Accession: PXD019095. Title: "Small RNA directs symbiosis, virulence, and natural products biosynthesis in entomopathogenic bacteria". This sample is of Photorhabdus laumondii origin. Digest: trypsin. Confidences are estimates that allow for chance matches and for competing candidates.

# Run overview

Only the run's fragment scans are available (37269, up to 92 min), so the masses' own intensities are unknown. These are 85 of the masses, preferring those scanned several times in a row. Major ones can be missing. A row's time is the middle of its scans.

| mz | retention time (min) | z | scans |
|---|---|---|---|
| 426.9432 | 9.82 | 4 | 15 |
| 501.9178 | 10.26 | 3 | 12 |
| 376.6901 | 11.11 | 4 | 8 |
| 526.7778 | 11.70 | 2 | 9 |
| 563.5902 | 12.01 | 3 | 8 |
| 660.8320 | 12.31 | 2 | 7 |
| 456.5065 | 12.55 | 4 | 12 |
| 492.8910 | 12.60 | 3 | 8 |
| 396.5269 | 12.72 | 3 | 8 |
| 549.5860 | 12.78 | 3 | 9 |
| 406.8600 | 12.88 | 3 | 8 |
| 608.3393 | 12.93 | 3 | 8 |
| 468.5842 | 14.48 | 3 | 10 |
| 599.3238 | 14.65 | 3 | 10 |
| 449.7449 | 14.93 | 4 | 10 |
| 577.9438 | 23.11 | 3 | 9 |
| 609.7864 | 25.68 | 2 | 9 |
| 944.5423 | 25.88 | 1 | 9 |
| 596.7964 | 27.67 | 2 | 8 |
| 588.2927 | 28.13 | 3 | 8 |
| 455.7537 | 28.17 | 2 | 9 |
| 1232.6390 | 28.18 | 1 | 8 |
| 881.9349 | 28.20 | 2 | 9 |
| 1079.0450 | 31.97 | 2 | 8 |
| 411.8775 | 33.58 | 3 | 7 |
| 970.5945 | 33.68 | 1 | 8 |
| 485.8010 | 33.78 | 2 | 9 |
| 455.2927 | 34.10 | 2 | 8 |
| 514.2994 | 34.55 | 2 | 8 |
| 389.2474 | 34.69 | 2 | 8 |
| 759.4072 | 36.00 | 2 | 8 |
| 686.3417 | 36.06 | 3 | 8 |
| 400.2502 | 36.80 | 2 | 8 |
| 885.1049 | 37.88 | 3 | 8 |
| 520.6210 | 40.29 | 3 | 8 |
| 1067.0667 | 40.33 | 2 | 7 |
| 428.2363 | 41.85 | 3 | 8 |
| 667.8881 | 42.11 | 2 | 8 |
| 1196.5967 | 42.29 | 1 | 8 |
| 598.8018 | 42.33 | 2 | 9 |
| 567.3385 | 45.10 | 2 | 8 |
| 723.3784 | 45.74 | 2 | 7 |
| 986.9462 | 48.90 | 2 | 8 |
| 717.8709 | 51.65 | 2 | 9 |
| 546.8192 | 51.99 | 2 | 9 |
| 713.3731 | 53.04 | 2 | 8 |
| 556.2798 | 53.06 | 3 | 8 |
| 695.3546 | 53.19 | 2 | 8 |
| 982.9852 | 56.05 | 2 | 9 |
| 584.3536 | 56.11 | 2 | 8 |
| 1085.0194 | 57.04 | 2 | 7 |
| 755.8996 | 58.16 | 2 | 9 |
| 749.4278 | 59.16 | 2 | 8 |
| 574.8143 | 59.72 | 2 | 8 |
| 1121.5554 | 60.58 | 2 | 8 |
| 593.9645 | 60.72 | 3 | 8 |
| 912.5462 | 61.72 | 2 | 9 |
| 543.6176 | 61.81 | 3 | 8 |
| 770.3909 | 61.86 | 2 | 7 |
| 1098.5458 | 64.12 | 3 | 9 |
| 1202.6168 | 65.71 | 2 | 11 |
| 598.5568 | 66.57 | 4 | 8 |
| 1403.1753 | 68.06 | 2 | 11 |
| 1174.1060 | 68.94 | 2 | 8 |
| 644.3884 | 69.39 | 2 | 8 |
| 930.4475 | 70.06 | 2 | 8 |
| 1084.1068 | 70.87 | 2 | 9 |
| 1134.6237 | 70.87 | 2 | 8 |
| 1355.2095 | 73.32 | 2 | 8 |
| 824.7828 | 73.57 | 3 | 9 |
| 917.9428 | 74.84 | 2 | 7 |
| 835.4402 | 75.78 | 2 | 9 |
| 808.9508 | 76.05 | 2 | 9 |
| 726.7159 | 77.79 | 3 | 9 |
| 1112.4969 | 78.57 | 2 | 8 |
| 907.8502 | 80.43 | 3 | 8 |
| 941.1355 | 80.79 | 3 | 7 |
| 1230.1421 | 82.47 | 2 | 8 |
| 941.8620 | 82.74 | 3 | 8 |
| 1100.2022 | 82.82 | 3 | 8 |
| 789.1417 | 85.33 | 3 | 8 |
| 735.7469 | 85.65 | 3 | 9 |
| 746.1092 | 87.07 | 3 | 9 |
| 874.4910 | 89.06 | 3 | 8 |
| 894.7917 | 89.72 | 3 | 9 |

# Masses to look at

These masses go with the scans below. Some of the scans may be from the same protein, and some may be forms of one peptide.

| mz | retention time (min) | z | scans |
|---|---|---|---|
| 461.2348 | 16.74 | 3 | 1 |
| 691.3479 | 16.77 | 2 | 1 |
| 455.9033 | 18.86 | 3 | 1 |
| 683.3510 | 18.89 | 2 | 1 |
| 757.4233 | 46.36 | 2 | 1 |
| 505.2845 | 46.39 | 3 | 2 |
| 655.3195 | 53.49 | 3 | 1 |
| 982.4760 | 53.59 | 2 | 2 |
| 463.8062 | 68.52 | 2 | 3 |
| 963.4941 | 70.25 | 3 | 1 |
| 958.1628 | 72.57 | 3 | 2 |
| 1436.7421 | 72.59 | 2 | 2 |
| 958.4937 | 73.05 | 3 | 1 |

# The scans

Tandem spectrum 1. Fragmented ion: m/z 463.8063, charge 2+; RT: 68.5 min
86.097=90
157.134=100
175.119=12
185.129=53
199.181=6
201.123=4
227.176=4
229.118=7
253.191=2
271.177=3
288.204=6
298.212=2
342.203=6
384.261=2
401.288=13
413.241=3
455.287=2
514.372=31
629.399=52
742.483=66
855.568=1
First choice: ALLDILLR, 0.99
Source protein: ATP synthase gamma chain (atpG, Q7NA93)
Fragment annotation: y1 +R (175.119), y2 +L (288.204), y3 +L (401.288), y4 +I (514.372), y5 +D (629.399), y6 +L (742.483), y7 +L (855.568), b2 +AL (185.129), b3 +L (298.212), b4 +D (413.241), y2-NH3 (271.177), y3-NH3 (384.261), a2 (157.134), int(LL-CO) (199.181), int(LD-CO) (201.123), int(LL) (227.176), int(LD) (229.118), int(LLD) (342.203), int(LLDI) (455.287), Imm-L/I (86.097)

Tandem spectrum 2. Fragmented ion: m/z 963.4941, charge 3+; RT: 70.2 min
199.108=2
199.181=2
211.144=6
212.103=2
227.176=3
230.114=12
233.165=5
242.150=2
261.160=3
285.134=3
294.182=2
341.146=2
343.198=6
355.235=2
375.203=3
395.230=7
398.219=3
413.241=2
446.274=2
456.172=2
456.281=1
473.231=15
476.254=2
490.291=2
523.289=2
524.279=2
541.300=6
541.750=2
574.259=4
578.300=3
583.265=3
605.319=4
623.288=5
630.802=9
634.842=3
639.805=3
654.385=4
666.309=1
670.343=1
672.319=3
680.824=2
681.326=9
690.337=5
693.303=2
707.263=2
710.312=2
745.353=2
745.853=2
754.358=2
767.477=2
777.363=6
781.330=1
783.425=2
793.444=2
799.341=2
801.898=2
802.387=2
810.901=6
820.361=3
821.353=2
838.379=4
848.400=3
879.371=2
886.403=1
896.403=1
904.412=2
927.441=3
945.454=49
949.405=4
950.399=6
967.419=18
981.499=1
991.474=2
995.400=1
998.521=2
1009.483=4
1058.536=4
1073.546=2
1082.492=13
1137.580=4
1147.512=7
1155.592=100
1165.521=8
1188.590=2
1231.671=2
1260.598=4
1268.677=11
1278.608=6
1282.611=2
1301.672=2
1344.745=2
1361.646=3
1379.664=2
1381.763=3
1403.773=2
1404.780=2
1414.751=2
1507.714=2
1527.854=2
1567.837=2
First choice: FINTM[+15.9949]SQEPTITQLLPLPAGDDETLK, 0.99
Source protein: ATP synthase gamma chain (atpG, Q7NA93)
Fragment annotation: y4 (490.291), y5 +D (605.319), y7 +GD (777.363), y8 +A (848.400), y9 +P (945.454), y9²⁺ (473.231), y10 +L (1058.536), y11 +P (1155.592), y11²⁺ (578.300), y12 +L (1268.677), y12²⁺ (634.842), y13 +L (1381.763), b2 +FI (261.160), b3 +N (375.203), b4 +T (476.254), b5 +M[+15.9949] (623.288), b6 +S (710.312), b7 +Q (838.379), b8 +E (967.419), b10 +PT (1165.521), b11 +I (1278.608), b12 +T (1379.664), b13 +Q (1507.714), y9-H2O (927.441), y11-H2O (1137.580), b7-H2O (820.361), b7-NH3 (821.353), b8-H2O (949.405), b8-NH3 (950.399), b10-H2O (1147.512), b11-H2O (1260.598), b12-H2O (1361.646), a2 (233.165), int(PT) (199.108), int(LL-CO) (199.181), int(LP) (211.144), int(TQ-H2O) (212.103), int(LL) (227.176), int(TQ) (230.114), int(QL) (242.150), int(PAGD) (341.146), int(ITQ) (343.198), int(QLL) (355.235), int(PTIT) (413.241), int(PAGDD) (456.172), int(ITQL) (456.281), int(PTITQ) (541.300), int(PTITQL) (654.385)

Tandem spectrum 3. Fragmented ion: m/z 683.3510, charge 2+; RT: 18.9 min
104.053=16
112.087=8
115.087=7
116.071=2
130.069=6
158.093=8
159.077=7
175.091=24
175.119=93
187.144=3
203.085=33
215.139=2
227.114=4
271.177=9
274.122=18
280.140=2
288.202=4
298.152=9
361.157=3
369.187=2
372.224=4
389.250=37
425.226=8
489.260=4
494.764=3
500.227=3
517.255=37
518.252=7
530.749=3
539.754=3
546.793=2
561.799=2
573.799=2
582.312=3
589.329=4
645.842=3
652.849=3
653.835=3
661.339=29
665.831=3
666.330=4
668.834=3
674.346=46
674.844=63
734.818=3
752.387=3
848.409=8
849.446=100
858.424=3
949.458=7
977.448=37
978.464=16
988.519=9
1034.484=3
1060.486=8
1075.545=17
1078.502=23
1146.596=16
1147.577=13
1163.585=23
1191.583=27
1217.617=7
First choice: MAASRPYAETIR, 0.99
Source protein: ATP synthase gamma chain (atpG, Q7NA93)
Fragment annotation: y1 +R (175.119), y2 +I (288.202), y3 +T (389.250), y5 +AE (589.329), y6 +Y (752.387), y7 +P (849.446), y7²⁺ (425.226), y9²⁺ +SR (546.793), y10²⁺ +A (582.312), b2 +MA (203.085), b3 +A (274.122), b4 +S (361.157), b5 +R (517.255), b8 +PYA (848.409), b9 +E (977.448), b10 +T (1078.502), b10²⁺ (539.754), b11 +I (1191.583), y1-NH3 (158.093), y2-NH3 (271.177), y3-NH3 (372.224), y8-NH3 (988.519), y8-NH3²⁺ (494.764), y9-NH3 (1075.545), y10-NH3 (1146.596), y10-NH3²⁺ (573.799), y11-NH3 (1217.617), b5-NH3 (500.227), b10-H2O (1060.486), b10-H2O²⁺ (530.749), a2 (175.091), a5 (489.260), a9 (949.458), a11 (1163.585), prec-H2O²⁺ (674.346), prec-NH3²⁺ (674.844), int(AS) (159.077), int(TI-CO) (187.144), int(TI) (215.139), Imm-M (104.053), Imm-R-NH3 (112.087), b5 M+1 (518.252), b9 M+1 (978.464)

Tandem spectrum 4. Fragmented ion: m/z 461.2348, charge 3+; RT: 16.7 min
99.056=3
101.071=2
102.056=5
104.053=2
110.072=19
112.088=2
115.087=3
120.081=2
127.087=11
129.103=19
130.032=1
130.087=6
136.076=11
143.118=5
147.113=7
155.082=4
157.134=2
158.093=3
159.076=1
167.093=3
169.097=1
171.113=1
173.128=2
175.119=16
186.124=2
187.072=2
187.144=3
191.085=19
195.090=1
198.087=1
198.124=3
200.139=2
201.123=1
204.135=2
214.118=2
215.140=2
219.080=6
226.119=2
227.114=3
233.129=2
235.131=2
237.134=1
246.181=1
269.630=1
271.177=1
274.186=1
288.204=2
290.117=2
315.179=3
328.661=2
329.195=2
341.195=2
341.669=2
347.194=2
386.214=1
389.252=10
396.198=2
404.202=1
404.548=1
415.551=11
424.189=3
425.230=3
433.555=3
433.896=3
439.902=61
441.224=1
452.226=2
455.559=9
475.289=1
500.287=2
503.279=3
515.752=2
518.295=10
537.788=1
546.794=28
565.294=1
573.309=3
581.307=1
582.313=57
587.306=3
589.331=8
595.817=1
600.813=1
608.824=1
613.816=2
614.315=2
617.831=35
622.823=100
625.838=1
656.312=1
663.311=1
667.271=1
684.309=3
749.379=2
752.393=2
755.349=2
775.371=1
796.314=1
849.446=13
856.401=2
Compared with scan 3, this peptide measures about 16.00 Da heavier. Shared peaks include that scan's y2, y3, y5, y6, y7, y7²⁺, y9²⁺ and y10²⁺. Moved by the same mass: scan 3's b2 to 219.080, b3 to 290.117.
First choice: M[+15.9949]AASRPYAETIR, 0.99
Source protein: ATP synthase gamma chain (atpG, Q7NA93)
Fragment annotation: y1 +R (175.119), y2 +I (288.204), y3 +T (389.252), y4 +E (518.295), y5 +A (589.331), y6 +Y (752.393), y7 +P (849.446), y7²⁺ (425.230), y8²⁺ +R (503.279), y9²⁺ +S (546.794), y10²⁺ +A (582.313), y11²⁺ +A (617.831), b2 +M[+15.9949]A (219.080), b3 +A (290.117), y1-NH3 (158.093), y2-NH3 (271.177), y3-H2O²⁺ (186.124), y4-H2O (500.287), y9-H2O²⁺ (537.788), y10-H2O²⁺ (573.309), y11-H2O²⁺ (608.824), b2-CH4SO (155.082), b3-CH4SO (226.119), b8-NH3²⁺ (424.189), a2 (191.085), prec-CH4SO³⁺ (439.902), prec-NH3³⁺ (455.559), int(AS) (159.076), int(TI-CO) (187.144), int(TI) (215.140), int(ASR) (315.179), int(SRP) (341.195), int(AASR) (386.214), Imm-E (102.056), Imm-M (104.053), Imm-R-NH3 (112.088), Imm-Y (136.076)

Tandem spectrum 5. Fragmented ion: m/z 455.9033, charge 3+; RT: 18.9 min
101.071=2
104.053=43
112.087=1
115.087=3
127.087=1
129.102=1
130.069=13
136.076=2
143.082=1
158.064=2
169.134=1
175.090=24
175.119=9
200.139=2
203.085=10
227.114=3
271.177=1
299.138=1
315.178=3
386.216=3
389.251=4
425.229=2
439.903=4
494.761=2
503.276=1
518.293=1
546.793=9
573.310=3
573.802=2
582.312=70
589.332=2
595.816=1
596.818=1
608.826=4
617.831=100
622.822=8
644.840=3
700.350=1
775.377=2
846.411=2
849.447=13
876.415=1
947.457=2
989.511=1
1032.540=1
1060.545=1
Same neutral mass as scan 3, in a different charge state and at about the same time. Shared peaks include that scan's b2, y1, y3, y5, y7, y7²⁺, y9²⁺ and y10²⁺.
First choice: MAASRPYAETIR, 0.99
Source protein: ATP synthase gamma chain (atpG, Q7NA93)
Fragment annotation: y1 +R (175.119), y3 +TI (389.251), y4 +E (518.293), y5 +A (589.332), y7 +PY (849.447), y7²⁺ (425.229), y8²⁺ +R (503.276), y9²⁺ +S (546.793), y10²⁺ +A (582.312), y11²⁺ +A (617.831), b2 +MA (203.085), y2-NH3 (271.177), y8-NH3²⁺ (494.761), y10-H2O²⁺ (573.310), y10-NH3²⁺ (573.802), y11-H2O²⁺ (608.826), a2 (175.090), int(AA-CO) (115.087), int(AA) (143.082), int(ASR) (315.178), int(AASR) (386.216), Imm-M (104.053), Imm-R-NH3 (112.087), Imm-Y (136.076)

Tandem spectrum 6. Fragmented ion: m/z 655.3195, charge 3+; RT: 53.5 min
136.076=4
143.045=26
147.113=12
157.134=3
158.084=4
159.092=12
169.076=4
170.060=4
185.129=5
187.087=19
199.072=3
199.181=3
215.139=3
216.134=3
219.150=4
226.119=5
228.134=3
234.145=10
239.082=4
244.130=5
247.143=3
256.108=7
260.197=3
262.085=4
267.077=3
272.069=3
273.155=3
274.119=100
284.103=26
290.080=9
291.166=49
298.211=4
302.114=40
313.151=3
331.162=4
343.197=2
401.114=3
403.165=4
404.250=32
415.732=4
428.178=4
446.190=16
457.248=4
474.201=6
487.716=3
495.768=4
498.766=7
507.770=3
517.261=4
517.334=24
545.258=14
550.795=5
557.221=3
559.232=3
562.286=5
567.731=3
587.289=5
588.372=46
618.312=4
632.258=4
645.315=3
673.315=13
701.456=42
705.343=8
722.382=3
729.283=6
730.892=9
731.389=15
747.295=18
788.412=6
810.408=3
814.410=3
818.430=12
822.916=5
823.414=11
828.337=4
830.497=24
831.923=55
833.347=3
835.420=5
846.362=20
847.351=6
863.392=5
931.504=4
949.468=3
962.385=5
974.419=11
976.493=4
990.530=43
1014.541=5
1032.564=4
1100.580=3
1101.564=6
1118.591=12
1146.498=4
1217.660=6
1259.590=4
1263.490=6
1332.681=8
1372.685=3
First choice: DWSDKDVQC[+57.0215]ELALIGSK, 0.99
Source protein: ATP synthase gamma chain (atpG, Q7NA93)
Fragment annotation: y1 +K (147.113), y2 +S (234.145), y3 +G (291.166), y4 +I (404.250), y5 +L (517.334), y6 +A (588.372), y7 +L (701.456), y8 +E (830.497), y9 +C[+57.0215] (990.530), y9²⁺ (495.768), y10 +Q (1118.591), y11 +V (1217.660), y12 +D (1332.681), y13²⁺ +K (730.892), y14²⁺ +D (788.412), y15²⁺ +S (831.923), b2 +DW (302.114), b6 (747.295), b7 +V (846.362), b8 +Q (974.419), b8²⁺ (487.716), b9²⁺ +C[+57.0215] (567.731), b10 +E (1263.490), y2-H2O (216.134), y3-H2O (273.155), y10-H2O (1100.580), y10-NH3 (1101.564), y10-H2O²⁺ (550.795), y13-NH3²⁺ (722.382), y15-H2O²⁺ (822.916), y15-NH3²⁺ (823.414), b2-H2O (284.103), b6-H2O (729.283), a2 (274.119), int(LA-CO) (157.134), int(LA) (185.129), int(VQ) (228.134), int(DK) (244.130), int(C[+57.0215]E-CO) (262.085), int(C[+57.0215]E-H2O) (272.069), int(C[+57.0215]E) (290.080), int(LAL) (298.211), int(SDK-H2O) (313.151), int(SDK) (331.162), int(KDV) (343.197), int(C[+57.0215]EL) (403.165), int(SDKD) (446.190), int(C[+57.0215]ELA) (474.201), Imm-W (159.092), y13²⁺ M+1 (731.389)

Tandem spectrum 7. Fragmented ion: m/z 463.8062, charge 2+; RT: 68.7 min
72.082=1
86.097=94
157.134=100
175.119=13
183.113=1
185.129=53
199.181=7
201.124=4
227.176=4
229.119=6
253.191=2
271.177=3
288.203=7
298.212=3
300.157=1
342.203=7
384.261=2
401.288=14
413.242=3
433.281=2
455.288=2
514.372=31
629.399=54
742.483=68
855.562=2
The same precursor as scan 1 and at about the same time. The peaks in common include scan 1's b4, y1, y2, y3, y4, y5, y6 and y7.
First choice: ALLDILLR, 0.99
Source protein: ATP synthase gamma chain (atpG, Q7NA93)
Fragment annotation: y1 +R (175.119), y2 +L (288.203), y3 +L (401.288), y4 +I (514.372), y5 +D (629.399), y6 +L (742.483), y7 +L (855.562), b2 +AL (185.129), b3 +L (298.212), b4 +D (413.242), y2-NH3 (271.177), y3-NH3 (384.261), a2 (157.134), prec-NH3²⁺ (455.288), int(LL-CO) (199.181), int(LD-CO) (201.124), int(LL) (227.176), int(LD) (229.119), int(LLD) (342.203), Imm-L/I (86.097)

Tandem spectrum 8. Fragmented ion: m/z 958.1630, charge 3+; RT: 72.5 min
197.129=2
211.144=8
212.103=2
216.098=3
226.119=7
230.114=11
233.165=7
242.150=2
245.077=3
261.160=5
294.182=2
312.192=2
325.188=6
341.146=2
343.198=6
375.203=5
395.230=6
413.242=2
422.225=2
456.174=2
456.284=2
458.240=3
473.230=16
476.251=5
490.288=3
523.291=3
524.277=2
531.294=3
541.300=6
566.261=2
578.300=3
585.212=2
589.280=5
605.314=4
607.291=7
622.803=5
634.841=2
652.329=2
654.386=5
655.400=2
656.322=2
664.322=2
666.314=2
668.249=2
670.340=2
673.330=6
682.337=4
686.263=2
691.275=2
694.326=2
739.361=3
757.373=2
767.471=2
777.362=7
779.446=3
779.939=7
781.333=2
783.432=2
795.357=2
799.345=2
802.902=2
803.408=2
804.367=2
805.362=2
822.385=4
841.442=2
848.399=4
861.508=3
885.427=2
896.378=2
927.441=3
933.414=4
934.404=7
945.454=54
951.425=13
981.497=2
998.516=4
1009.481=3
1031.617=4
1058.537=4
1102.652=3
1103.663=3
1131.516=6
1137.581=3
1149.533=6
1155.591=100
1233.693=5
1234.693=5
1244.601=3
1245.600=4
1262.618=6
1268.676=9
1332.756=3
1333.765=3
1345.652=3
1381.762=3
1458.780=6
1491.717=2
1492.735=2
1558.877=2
Compared with scan 2, this peptide measures about 15.99 Da lighter. The peaks in common include scan 2's y9, y9²⁺, y10, y11, y11²⁺, y12, y12²⁺ and y13. Shifted by that mass: scan 2's b5 to 607.291, b6 to 694.326, b7 to 822.385, b8 to 951.425, b10 to 1149.533.
First choice: FINTMSQEPTITQLLPLPAGDDETLK, 0.99
Source protein: ATP synthase gamma chain (atpG, Q7NA93)
Fragment annotation: y4 (490.288), y5 +D (605.314), y7 +GD (777.362), y8 +A (848.399), y9 +P (945.454), y9²⁺ (473.230), y10 +L (1058.537), y11 +P (1155.591), y11²⁺ (578.300), y12 +L (1268.676), y12²⁺ (634.841), y13 +L (1381.762), b2 +FI (261.160), b3 +N (375.203), b4 +T (476.251), b5 +M (607.291), b6 +S (694.326), b7 +Q (822.385), b8 +E (951.425), b10 +PT (1149.533), b11 +I (1262.618), b13 +TQ (1491.717), y9-H2O (927.441), y11-H2O (1137.581), b4-H2O (458.240), b5-H2O (589.280), b7-H2O (804.367), b7-NH3 (805.362), b8-H2O (933.414), b8-NH3 (934.404), b10-H2O (1131.516), b11-H2O (1244.601), b12-H2O (1345.652), a2 (233.165), int(LP) (211.144), int(TQ-H2O) (212.103), int(NT) (216.098), int(PAG) (226.119), int(TQ) (230.114), int(QL) (242.150), int(DE) (245.077), int(PTI-H2O) (294.182), int(PTI) (312.192), int(ITQ-H2O) (325.188), int(PAGD) (341.146), int(ITQ) (343.198), int(PTIT) (413.242), int(PAGDD) (456.174), int(ITQL) (456.284), int(PTITQ) (541.300), int(PAGDDE) (585.212), int(PTITQL) (654.386), int(PTITQL) M+1 (655.400), b11-H2O M+1 (1245.600), b13 M+1 (1492.735)

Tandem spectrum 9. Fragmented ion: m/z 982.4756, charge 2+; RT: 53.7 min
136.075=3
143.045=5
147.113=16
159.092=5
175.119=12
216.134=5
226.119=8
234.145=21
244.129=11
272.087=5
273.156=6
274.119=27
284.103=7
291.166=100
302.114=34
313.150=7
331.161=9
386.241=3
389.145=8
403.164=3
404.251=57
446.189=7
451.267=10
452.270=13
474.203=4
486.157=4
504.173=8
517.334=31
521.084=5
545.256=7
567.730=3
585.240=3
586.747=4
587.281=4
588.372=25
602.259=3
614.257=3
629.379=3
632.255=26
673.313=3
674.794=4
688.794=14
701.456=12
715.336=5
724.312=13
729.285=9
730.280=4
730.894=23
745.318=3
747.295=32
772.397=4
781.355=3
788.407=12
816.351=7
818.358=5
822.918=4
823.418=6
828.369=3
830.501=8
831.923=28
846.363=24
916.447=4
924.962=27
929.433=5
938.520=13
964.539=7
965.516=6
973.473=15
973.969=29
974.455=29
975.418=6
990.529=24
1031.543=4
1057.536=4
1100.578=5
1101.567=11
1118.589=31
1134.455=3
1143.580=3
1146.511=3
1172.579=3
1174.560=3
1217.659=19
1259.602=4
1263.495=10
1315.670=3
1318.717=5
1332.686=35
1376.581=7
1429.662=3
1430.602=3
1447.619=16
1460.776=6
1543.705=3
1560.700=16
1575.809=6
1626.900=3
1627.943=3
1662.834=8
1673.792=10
The same neutral mass as scan 6, at another charge and at about the same time. Shared peaks include scan 6's y8, y9, y10, y11, y12, y13²⁺, y14²⁺ and y15²⁺.
First choice: DWSDKDVQC[+57.0215]ELALIGSK, 0.99
Source protein: ATP synthase gamma chain (atpG, Q7NA93)
Fragment annotation: y1 +K (147.113), y2 +S (234.145), y3 +G (291.166), y4 +I (404.251), y5 +L (517.334), y6 +A (588.372), y7 +L (701.456), y8 +E (830.501), y9 +C[+57.0215] (990.529), y10 +Q (1118.589), y11 +V (1217.659), y12 +D (1332.686), y13 +K (1460.776), y13²⁺ (730.894), y14 +D (1575.809), y14²⁺ (788.407), y15 +S (1662.834), y15²⁺ (831.923), y16²⁺ +W (924.962), b2 +DW (302.114), b3 +S (389.145), b4 +D (504.173), b6 +KD (747.295), b7 +V (846.363), b9 +QC[+57.0215] (1134.455), b9²⁺ (567.730), b10 +E (1263.495), b11 +L (1376.581), b11²⁺ (688.794), b12 +A (1447.619), b12²⁺ (724.312), b13 +L (1560.700), b14 +I (1673.792), y2-H2O (216.134), y3-H2O (273.156), y4-H2O (386.241), y10-H2O (1100.578), y10-NH3 (1101.567), y15-H2O²⁺ (822.918), y16-NH3²⁺ (916.447), b2-H2O (284.103), b4-H2O (486.157), b5-H2O (614.257), b6-H2O (729.285), b12-NH3 (1430.602), a2 (274.119), a7 (818.358), prec-H2O²⁺ (973.473), prec-NH3²⁺ (973.969), int(DK) (244.129), int(SDK-H2O) (313.150), int(SDK) (331.161), int(C[+57.0215]EL) (403.164), int(SDKD) (446.189), int(C[+57.0215]ELA) (474.203), Imm-W (159.092), b6-H2O M+1 (730.280), y15-H2O²⁺ M+1 (823.418), prec-NH3²⁺ M+1 (974.455)

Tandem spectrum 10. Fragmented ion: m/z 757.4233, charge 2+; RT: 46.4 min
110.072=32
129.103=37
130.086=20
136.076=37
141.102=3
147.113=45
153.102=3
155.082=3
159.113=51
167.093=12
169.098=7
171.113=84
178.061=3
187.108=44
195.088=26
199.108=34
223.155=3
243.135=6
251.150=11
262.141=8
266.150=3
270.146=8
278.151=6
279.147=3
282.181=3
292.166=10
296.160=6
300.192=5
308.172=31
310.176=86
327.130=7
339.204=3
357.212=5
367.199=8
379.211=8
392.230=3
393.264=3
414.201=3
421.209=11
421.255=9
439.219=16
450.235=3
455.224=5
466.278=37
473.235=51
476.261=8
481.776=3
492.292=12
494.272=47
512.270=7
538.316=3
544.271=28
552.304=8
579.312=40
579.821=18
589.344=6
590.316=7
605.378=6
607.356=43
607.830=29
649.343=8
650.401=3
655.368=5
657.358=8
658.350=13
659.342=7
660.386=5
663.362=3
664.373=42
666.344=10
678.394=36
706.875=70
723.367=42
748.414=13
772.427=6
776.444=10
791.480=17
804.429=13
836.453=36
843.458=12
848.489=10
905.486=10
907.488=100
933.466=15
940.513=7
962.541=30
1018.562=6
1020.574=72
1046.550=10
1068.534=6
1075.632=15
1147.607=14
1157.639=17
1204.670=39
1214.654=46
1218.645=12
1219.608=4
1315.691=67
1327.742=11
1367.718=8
First choice: SVIGHLALGNLEYK, 0.99
Source protein: ATP synthase gamma chain (atpG, Q7NA93)
Fragment annotation: y1 +K (147.113), y2 +Y (310.176), y3 +E (439.219), y4 +L (552.304), y5 +N (666.344), y6 +G (723.367), y7 +L (836.453), y8 +A (907.488), y9 +L (1020.574), y10 +H (1157.639), y11 +G (1214.654), y11²⁺ (607.830), y12 +I (1327.742), y12²⁺ (664.373), b2 +SV (187.108), b3 +I (300.192), b4 +G (357.212), b5 +H (494.272), b6 +L (607.356), b7 +A (678.394), b8 +L (791.480), b10 +GN (962.541), b10²⁺ (481.776), b11 +L (1075.632), b11²⁺ (538.316), b12 +E (1204.670), y1-H2O (129.103), y1-NH3 (130.086), y2-H2O (292.166), y3-H2O (421.209), y12-H2O²⁺ (655.368), b2-H2O (169.098), b3-H2O (282.181), b4-H2O (339.204), b5-H2O (476.261), b6-H2O (589.344), b7-H2O (660.386), a2 (159.113), a5 (466.278), a7 (650.401), prec-H2O²⁺ (748.414), int(GH-CO) (167.093), int(IG) (171.113), int(GH) (195.088), int(HL-CO) (223.155), int(LE) (243.135), int(HL) (251.150), int(IGH) (308.172), int(GHLA) (379.211), int(GNLE) (414.201), int(IGHL) (421.255), Imm-H (110.072), Imm-Y (136.076)
Apparently also in the isolation window: TPPATLEFIAPNDK (2+), giving b2 (199.108), y2 (262.141), b3 (296.160), b4 (367.199), y4 (473.235), y5 (544.271), y6 (657.358), y7 (804.429), y8 (933.466), y9 (1046.550), y10 (1147.607), y11 (1218.645), y12 (1315.691)

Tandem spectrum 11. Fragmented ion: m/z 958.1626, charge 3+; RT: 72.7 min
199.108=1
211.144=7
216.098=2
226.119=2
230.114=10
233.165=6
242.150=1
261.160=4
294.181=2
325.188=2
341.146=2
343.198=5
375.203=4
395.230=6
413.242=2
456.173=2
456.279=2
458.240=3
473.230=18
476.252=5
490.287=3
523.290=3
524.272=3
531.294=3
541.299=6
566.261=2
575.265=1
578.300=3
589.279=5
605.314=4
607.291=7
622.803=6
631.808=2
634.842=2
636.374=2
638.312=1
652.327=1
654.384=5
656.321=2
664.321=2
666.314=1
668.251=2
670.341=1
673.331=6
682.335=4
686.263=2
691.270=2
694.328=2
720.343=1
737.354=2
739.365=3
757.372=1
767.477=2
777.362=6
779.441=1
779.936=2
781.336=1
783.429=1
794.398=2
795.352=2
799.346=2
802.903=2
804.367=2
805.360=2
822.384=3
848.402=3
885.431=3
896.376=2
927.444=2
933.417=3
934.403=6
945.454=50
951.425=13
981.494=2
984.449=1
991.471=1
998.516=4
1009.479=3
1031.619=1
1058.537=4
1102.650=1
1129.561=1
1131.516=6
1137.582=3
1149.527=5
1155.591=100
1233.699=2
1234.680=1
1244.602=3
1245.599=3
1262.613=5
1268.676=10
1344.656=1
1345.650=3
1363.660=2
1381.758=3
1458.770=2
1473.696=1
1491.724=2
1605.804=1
The same precursor as scan 8 and at about the same time. The peaks in common include scan 8's y9, y9²⁺, y10, y11, y11²⁺, y12, y12²⁺ and y13.
First choice: FINTMSQEPTITQLLPLPAGDDETLK, 0.99
Source protein: ATP synthase gamma chain (atpG, Q7NA93)
Fragment annotation: y4 (490.287), y5 +D (605.314), y6 +D (720.343), y7 +G (777.362), y8 +A (848.402), y9 +P (945.454), y9²⁺ (473.230), y10 +L (1058.537), y11 +P (1155.591), y11²⁺ (578.300), y12 +L (1268.676), y12²⁺ (634.842), y13 +L (1381.758), b2 +FI (261.160), b3 +N (375.203), b4 +T (476.252), b5 +M (607.291), b6 +S (694.328), b7 +Q (822.384), b8 +E (951.425), b10 +PT (1149.527), b11 +I (1262.613), b12 +T (1363.660), b13 +Q (1491.724), y9-H2O (927.444), y11-H2O (1137.582), b4-H2O (458.240), b5-H2O (589.279), b7-H2O (804.367), b7-NH3 (805.360), b8-H2O (933.417), b8-NH3 (934.403), b10-H2O (1131.516), b11-H2O (1244.602), b12-H2O (1345.650), b13-H2O (1473.696), a2 (233.165), a7 (794.398), int(PT) (199.108), int(LP) (211.144), int(NT) (216.098), int(PAG) (226.119), int(TQ) (230.114), int(QL) (242.150), int(ITQ-H2O) (325.188), int(PAGD) (341.146), int(ITQ) (343.198), int(PTIT) (413.242), int(PAGDD) (456.173), int(ITQL) (456.279), int(PTITQ) (541.299), int(PTITQL) (654.384), b11-H2O M+1 (1245.599)

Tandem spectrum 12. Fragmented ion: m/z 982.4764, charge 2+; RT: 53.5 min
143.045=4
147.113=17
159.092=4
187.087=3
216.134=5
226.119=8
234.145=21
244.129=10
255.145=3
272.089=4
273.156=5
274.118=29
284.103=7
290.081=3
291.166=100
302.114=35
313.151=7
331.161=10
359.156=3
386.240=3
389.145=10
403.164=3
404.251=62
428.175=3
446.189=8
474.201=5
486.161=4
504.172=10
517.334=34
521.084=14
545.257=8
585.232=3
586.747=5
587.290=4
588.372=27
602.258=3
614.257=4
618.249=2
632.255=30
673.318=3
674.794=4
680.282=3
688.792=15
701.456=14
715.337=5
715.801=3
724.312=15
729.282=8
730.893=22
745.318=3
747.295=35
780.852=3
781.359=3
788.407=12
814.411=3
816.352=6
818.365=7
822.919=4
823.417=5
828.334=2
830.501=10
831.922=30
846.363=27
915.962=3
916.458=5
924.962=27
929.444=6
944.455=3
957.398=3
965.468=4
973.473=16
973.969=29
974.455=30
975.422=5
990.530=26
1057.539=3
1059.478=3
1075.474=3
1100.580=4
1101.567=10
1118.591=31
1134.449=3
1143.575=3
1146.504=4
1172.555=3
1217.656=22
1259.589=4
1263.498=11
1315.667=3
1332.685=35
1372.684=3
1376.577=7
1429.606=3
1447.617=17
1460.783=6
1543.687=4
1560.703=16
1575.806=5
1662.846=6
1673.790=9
The same neutral mass as scan 6, in a different charge state and at about the same time. Shared peaks include that scan's y8, y9, y10, y11, y12, y13²⁺, y14²⁺ and y15²⁺.
First choice: DWSDKDVQC[+57.0215]ELALIGSK, 0.99
Source protein: ATP synthase gamma chain (atpG, Q7NA93)
Fragment annotation: y1 +K (147.113), y2 +S (234.145), y3 +G (291.166), y4 +I (404.251), y5 +L (517.334), y6 +A (588.372), y7 +L (701.456), y8 +E (830.501), y9 +C[+57.0215] (990.530), y10 +Q (1118.591), y11 +V (1217.656), y12 +D (1332.685), y13 +K (1460.783), y13²⁺ (730.893), y14 +D (1575.806), y14²⁺ (788.407), y15 +S (1662.846), y15²⁺ (831.922), y16²⁺ +W (924.962), b2 +DW (302.114), b3 +S (389.145), b4 +D (504.172), b6 +KD (747.295), b7 +V (846.363), b9 +QC[+57.0215] (1134.449), b10 +E (1263.498), b11 +L (1376.577), b11²⁺ (688.792), b12 +A (1447.617), b12²⁺ (724.312), b13 +L (1560.703), b13²⁺ (780.852), b14 +I (1673.790), y2-H2O (216.134), y3-H2O (273.156), y4-H2O (386.240), y10-H2O (1100.580), y10-NH3 (1101.567), y12-NH3 (1315.667), y15-H2O²⁺ (822.919), y15-NH3²⁺ (823.417), y16-H2O²⁺ (915.962), b2-H2O (284.103), b4-H2O (486.161), b5-H2O (614.257), b6-H2O (729.282), b8-NH3 (957.398), b11-NH3²⁺ (680.282), b12-H2O (1429.606), b12-NH3²⁺ (715.801), b13-NH3 (1543.687), a2 (274.118), a7 (818.365), prec-H2O²⁺ (973.473), prec-NH3²⁺ (973.969), int(DK) (244.129), int(C[+57.0215]E) (290.081), int(SDK-H2O) (313.151), int(SDK) (331.161), int(DKD) (359.156), int(C[+57.0215]EL) (403.164), int(SDKD) (446.189), int(C[+57.0215]ELA) (474.201), Imm-W (159.092), b13²⁺ M+1 (781.359), y16-H2O²⁺ M+1 (916.458), prec-NH3²⁺ M+1 (974.455)

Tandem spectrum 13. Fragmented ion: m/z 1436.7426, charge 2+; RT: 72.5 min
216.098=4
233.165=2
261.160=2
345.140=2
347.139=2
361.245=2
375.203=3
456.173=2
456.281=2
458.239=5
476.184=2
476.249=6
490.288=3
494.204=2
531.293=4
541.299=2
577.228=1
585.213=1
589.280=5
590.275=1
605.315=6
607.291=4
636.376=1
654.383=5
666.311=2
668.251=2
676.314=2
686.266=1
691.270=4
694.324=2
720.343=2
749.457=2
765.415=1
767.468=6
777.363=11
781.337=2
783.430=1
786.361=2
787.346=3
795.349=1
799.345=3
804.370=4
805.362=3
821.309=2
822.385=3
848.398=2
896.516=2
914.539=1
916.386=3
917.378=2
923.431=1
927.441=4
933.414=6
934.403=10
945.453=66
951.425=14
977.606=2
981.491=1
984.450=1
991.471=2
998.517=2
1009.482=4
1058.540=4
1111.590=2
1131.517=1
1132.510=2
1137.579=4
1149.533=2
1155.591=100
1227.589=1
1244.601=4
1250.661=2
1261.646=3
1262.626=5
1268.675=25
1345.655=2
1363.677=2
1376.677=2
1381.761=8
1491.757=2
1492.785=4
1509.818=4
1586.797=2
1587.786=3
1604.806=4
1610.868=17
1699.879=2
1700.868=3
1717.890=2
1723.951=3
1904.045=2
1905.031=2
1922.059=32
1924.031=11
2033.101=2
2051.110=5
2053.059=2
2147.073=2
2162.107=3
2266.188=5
Same neutral mass as scan 8, in a different charge state and at about the same time. Recurring here: that scan's y5, y7, y8, y9, y10, y11, y12 and y13.
First choice: FINTMSQEPTITQLLPLPAGDDETLK, 0.99
Source protein: ATP synthase gamma chain (atpG, Q7NA93)
Fragment annotation: y3 +TLK (361.245), y4 +E (490.288), y5 +D (605.315), y6 +D (720.343), y7 +G (777.363), y8 +A (848.398), y9 +P (945.453), y10 +L (1058.540), y11 +P (1155.591), y12 +L (1268.675), y13 +L (1381.761), y14 +Q (1509.818), y15 +T (1610.868), y16 +I (1723.951), y18 +PT (1922.059), y19 +E (2051.110), y21 +SQ (2266.188), b2 +FI (261.160), b3 +N (375.203), b4 +T (476.249), b5 +M (607.291), b6 +S (694.324), b7 +Q (822.385), b8 +E (951.425), b10 +PT (1149.533), b14 (1604.806), b15 +L (1717.890), y9-H2O (927.441), y11-H2O (1137.579), y12-H2O (1250.661), y14-NH3 (1492.785), y18-H2O (1904.045), y18-NH3 (1905.031), y19-H2O (2033.101), y20-NH3 (2162.107), b4-H2O (458.239), b5-H2O (589.280), b6-H2O (676.314), b7-H2O (804.370), b7-NH3 (805.362), b8-H2O (933.414), b8-NH3 (934.403), b10-H2O (1131.517), b10-NH3 (1132.510), b11-H2O (1244.601), b12-H2O (1345.655), b14-H2O (1586.797), b14-NH3 (1587.786), b15-H2O (1699.879), b15-NH3 (1700.868), a2 (233.165), a8 (923.431), int(NT) (216.098), int(SQE) (345.140), int(NTM) (347.139), int(PAGDD) (456.173), int(ITQL) (456.281), int(MSQE) (476.184), int(PTITQ) (541.299), int(PAGDDE) (585.213), int(PTITQL) (654.383), b5-H2O M+1 (590.275)

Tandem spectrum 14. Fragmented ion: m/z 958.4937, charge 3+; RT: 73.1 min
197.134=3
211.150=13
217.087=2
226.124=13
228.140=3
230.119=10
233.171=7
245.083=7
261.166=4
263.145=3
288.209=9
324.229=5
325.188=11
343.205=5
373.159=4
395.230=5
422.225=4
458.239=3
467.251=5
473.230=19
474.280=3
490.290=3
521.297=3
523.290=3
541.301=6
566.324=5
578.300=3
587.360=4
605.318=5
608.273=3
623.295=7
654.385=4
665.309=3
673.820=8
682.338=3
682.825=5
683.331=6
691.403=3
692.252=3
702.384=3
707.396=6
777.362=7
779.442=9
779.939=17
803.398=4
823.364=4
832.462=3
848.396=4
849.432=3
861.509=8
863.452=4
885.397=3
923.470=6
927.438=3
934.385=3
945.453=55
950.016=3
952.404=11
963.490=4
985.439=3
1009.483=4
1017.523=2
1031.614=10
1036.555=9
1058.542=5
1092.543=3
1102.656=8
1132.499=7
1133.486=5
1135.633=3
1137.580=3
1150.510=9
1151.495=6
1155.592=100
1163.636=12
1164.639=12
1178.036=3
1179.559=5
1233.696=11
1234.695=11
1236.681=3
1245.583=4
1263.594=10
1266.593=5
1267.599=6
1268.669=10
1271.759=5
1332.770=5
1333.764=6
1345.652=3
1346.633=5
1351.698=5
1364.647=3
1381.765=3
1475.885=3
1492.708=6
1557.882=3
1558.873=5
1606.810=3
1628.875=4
Relative to scan 13, the neutral mass is about 0.99 Da heavier. Shared peaks include scan 13's y5, y7, y8, y9, y10, y11, y12 and y13. Moved by the same mass: that scan's b5 to 608.273, b7 to 823.364, b8 to 952.404, b10 to 1150.510.
First choice: FIN[+0.9840]TMSQEPTITQLLPLPAGDDETLK, 0.55; or FINTMSQ[+0.9840]EPTITQLLPLPAGDDETLK, 0.20
Same sequence; the site is what is uncertain.
Source protein: ATP synthase gamma chain (atpG, Q7NA93), if the peptide is right
Fragment annotation (best match): y4 (490.290), y5 +D (605.318), y7 +GD (777.362), y8 +A (848.396), y9 +P (945.453), y9²⁺ (473.230), y10 +L (1058.542), y11 +P (1155.592), y11²⁺ (578.300), y12 +L (1268.669), y13 +L (1381.765), b2 +FI (261.166), b5 +N[+0.9840]TM (608.273), b7 +SQ (823.364), b8 +E (952.404), b10 +PT (1150.510), b11 +I (1263.594), b12 +T (1364.647), b13 +Q (1492.708), y9-H2O (927.438), y11-H2O (1137.580), y19-NH3²⁺ (1017.523), b8-H2O (934.385), b10-H2O (1132.499), b10-NH3 (1133.486), b11-H2O (1245.583), b12-H2O (1346.633), a2 (233.171), int(LLP) (324.229), int(PTITQ) (541.301), int(PTITQL) (654.385), b10 M+1 (1151.495)

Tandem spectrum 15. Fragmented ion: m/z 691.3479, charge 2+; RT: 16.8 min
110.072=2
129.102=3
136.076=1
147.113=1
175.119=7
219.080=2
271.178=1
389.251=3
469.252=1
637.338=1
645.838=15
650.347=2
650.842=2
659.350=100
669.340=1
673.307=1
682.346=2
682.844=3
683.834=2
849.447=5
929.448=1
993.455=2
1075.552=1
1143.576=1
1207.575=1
Same neutral mass as scan 4, in a different charge state and at about the same time. Shared peaks include that scan's b2, y1, y3 and y7.
First choice: M[+15.9949]AASRPYAETIR, 0.90
Source protein: ATP synthase gamma chain (atpG, Q7NA93)
Fragment annotation: y1 +R (175.119), y3 +TI (389.251), y7 (849.447), b2 +M[+15.9949]A (219.080), b9 (993.455), b11 +TI (1207.575), y2-NH3 (271.178), y9-NH3 (1075.552), b5-CH4SO (469.252), b9-CH4SO (929.448), b11-CH4SO (1143.576), prec-CH4SO²⁺ (659.350), prec-H2O²⁺ (682.346), Imm-Y (136.076), prec-H2O²⁺ M+1 (682.844)

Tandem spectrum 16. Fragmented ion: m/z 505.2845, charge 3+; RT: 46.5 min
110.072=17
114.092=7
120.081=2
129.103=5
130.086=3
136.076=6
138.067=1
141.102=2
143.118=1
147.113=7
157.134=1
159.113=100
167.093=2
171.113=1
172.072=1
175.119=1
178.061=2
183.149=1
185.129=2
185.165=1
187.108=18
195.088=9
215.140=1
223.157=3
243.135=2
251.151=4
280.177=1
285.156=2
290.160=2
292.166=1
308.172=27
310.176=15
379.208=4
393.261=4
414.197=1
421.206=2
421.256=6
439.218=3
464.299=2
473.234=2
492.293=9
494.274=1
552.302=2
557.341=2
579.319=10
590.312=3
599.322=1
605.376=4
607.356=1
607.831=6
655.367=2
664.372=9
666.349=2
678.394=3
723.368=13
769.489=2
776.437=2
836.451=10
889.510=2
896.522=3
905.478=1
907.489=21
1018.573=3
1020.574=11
Same neutral mass as scan 10, in a different charge state and at about the same time. The peaks in common include scan 10's y4, y5, y6, y7, y8, y9, y11²⁺ and y12²⁺.
First choice: SVIGHLALGNLEYK, 0.99
Source protein: ATP synthase gamma chain (atpG, Q7NA93)
Fragment annotation: y1 +K (147.113), y2 +Y (310.176), y3 +E (439.218), y4 +L (552.302), y5 +N (666.349), y6 +G (723.368), y7 +L (836.451), y8 +A (907.489), y9 +L (1020.574), y10²⁺ +H (579.319), y11²⁺ +G (607.831), y12²⁺ +I (664.372), b2 +SV (187.108), b5 +IGH (494.274), b6 +L (607.356), b7 +A (678.394), y1-H2O (129.103), y1-NH3 (130.086), y2-H2O (292.166), y3-H2O (421.206), y11-NH3²⁺ (599.322), y12-H2O²⁺ (655.367), a2 (159.113), int(IG-CO) (143.118), int(LA-CO) (157.134), int(GH-CO) (167.093), int(IG) (171.113), int(GN) (172.072), int(LA) (185.129), int(GH) (195.088), int(LE-CO) (215.140), int(HL-CO) (223.157), int(LE) (243.135), int(HL) (251.151), int(LGN) (285.156), int(IGH) (308.172), int(GHLA) (379.208), int(GNLE) (414.197), int(IGHL) (421.256), Imm-H (110.072), Imm-Y (136.076)

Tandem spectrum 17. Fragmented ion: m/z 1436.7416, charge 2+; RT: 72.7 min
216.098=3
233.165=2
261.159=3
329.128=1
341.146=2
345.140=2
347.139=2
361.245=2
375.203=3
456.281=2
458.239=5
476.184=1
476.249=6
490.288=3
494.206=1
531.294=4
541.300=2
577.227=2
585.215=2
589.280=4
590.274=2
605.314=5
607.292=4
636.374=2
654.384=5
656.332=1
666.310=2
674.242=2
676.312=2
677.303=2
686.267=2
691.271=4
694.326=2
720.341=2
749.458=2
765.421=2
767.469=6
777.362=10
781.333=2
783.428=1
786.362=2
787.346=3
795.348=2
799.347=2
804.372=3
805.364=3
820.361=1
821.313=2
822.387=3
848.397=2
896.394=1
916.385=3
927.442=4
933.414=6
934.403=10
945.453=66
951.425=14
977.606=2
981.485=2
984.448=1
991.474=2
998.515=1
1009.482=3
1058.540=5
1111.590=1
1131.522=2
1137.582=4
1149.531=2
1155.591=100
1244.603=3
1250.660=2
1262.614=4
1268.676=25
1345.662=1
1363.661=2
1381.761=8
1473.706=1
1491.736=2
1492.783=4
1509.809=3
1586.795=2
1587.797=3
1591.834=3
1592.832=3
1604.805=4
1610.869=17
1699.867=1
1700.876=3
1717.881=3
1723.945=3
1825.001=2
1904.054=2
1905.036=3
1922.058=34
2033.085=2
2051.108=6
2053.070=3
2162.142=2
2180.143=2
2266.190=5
Same neutral mass as scan 8, at another charge and at about the same time. Recurring here: that scan's y5, y7, y8, y9, y10, y11, y12 and y13.
First choice: FINTMSQEPTITQLLPLPAGDDETLK, 0.99
Source protein: ATP synthase gamma chain (atpG, Q7NA93)
Fragment annotation: y3 +TLK (361.245), y4 +E (490.288), y5 +D (605.314), y6 +D (720.341), y7 +G (777.362), y8 +A (848.397), y9 +P (945.453), y10 +L (1058.540), y11 +P (1155.591), y12 +L (1268.676), y13 +L (1381.761), y14 +Q (1509.809), y15 +T (1610.869), y16 +I (1723.945), y17 +T (1825.001), y18 +P (1922.058), y19 +E (2051.108), y21 +SQ (2266.190), b2 +FI (261.159), b3 +N (375.203), b4 +T (476.249), b5 +M (607.292), b6 +S (694.326), b7 +Q (822.387), b8 +E (951.425), b10 +PT (1149.531), b11 +I (1262.614), b12 +T (1363.661), b13 +Q (1491.736), b14 +L (1604.805), b15 +L (1717.881), y9-H2O (927.442), y11-H2O (1137.582), y12-H2O (1250.660), y14-NH3 (1492.783), y18-H2O (1904.054), y18-NH3 (1905.036), y19-H2O (2033.085), y20-NH3 (2162.142), b4-H2O (458.239), b5-H2O (589.280), b6-H2O (676.312), b6-NH3 (677.303), b7-H2O (804.372), b7-NH3 (805.364), b8-H2O (933.414), b8-NH3 (934.403), b10-H2O (1131.522), b11-H2O (1244.603), b12-H2O (1345.662), b13-H2O (1473.706), b14-H2O (1586.795), b15-H2O (1699.867), b15-NH3 (1700.876), a2 (233.165), int(NT) (216.098), int(NTM-H2O) (329.128), int(PAGD) (341.146), int(SQE) (345.140), int(NTM) (347.139), int(ITQL) (456.281), int(MSQE) (476.184), int(PTITQ) (541.300), int(PAGDDE) (585.215), int(PTITQL) (654.384), b5-H2O M+1 (590.274), b14-H2O M+1 (1587.797)

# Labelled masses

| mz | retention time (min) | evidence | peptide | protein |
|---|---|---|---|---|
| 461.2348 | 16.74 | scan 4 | M[+15.9949]AASRPYAETIR | atpG |
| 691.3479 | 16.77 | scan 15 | M[+15.9949]AASRPYAETIR | atpG |
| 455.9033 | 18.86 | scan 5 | MAASRPYAETIR | atpG |
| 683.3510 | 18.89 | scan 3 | MAASRPYAETIR | atpG |
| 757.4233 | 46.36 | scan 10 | SVIGHLALGNLEYK | atpG |
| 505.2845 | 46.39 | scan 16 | SVIGHLALGNLEYK | atpG |
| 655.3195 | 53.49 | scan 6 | DWSDKDVQC[+57.0215]ELALIGSK | atpG |
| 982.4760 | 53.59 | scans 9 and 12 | DWSDKDVQC[+57.0215]ELALIGSK | atpG |
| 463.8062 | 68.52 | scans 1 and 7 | ALLDILLR | atpG |
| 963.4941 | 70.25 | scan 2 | FINTM[+15.9949]SQEPTITQLLPLPAGDDETLK | atpG |
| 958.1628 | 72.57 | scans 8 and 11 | FINTMSQEPTITQLLPLPAGDDETLK | atpG |
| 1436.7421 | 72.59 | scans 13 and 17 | FINTMSQEPTITQLLPLPAGDDETLK | atpG |
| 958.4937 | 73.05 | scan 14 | FIN[+0.9840]TMSQEPTITQLLPLPAGDDETLK (uncertain) | atpG, if the peptide is right |

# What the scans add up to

- Scans 1, 2, 3, 4, 5, 6, 7, 8, 9, 10, 11, 12, 13, 15, 16 and 17: 5 peptides of ATP synthase gamma chain (atpG, Q7NA93). These scans cover residues 39-64, 105-121, 175-200 and 214-221 of its 287 residues. Scan 14 may belong here too.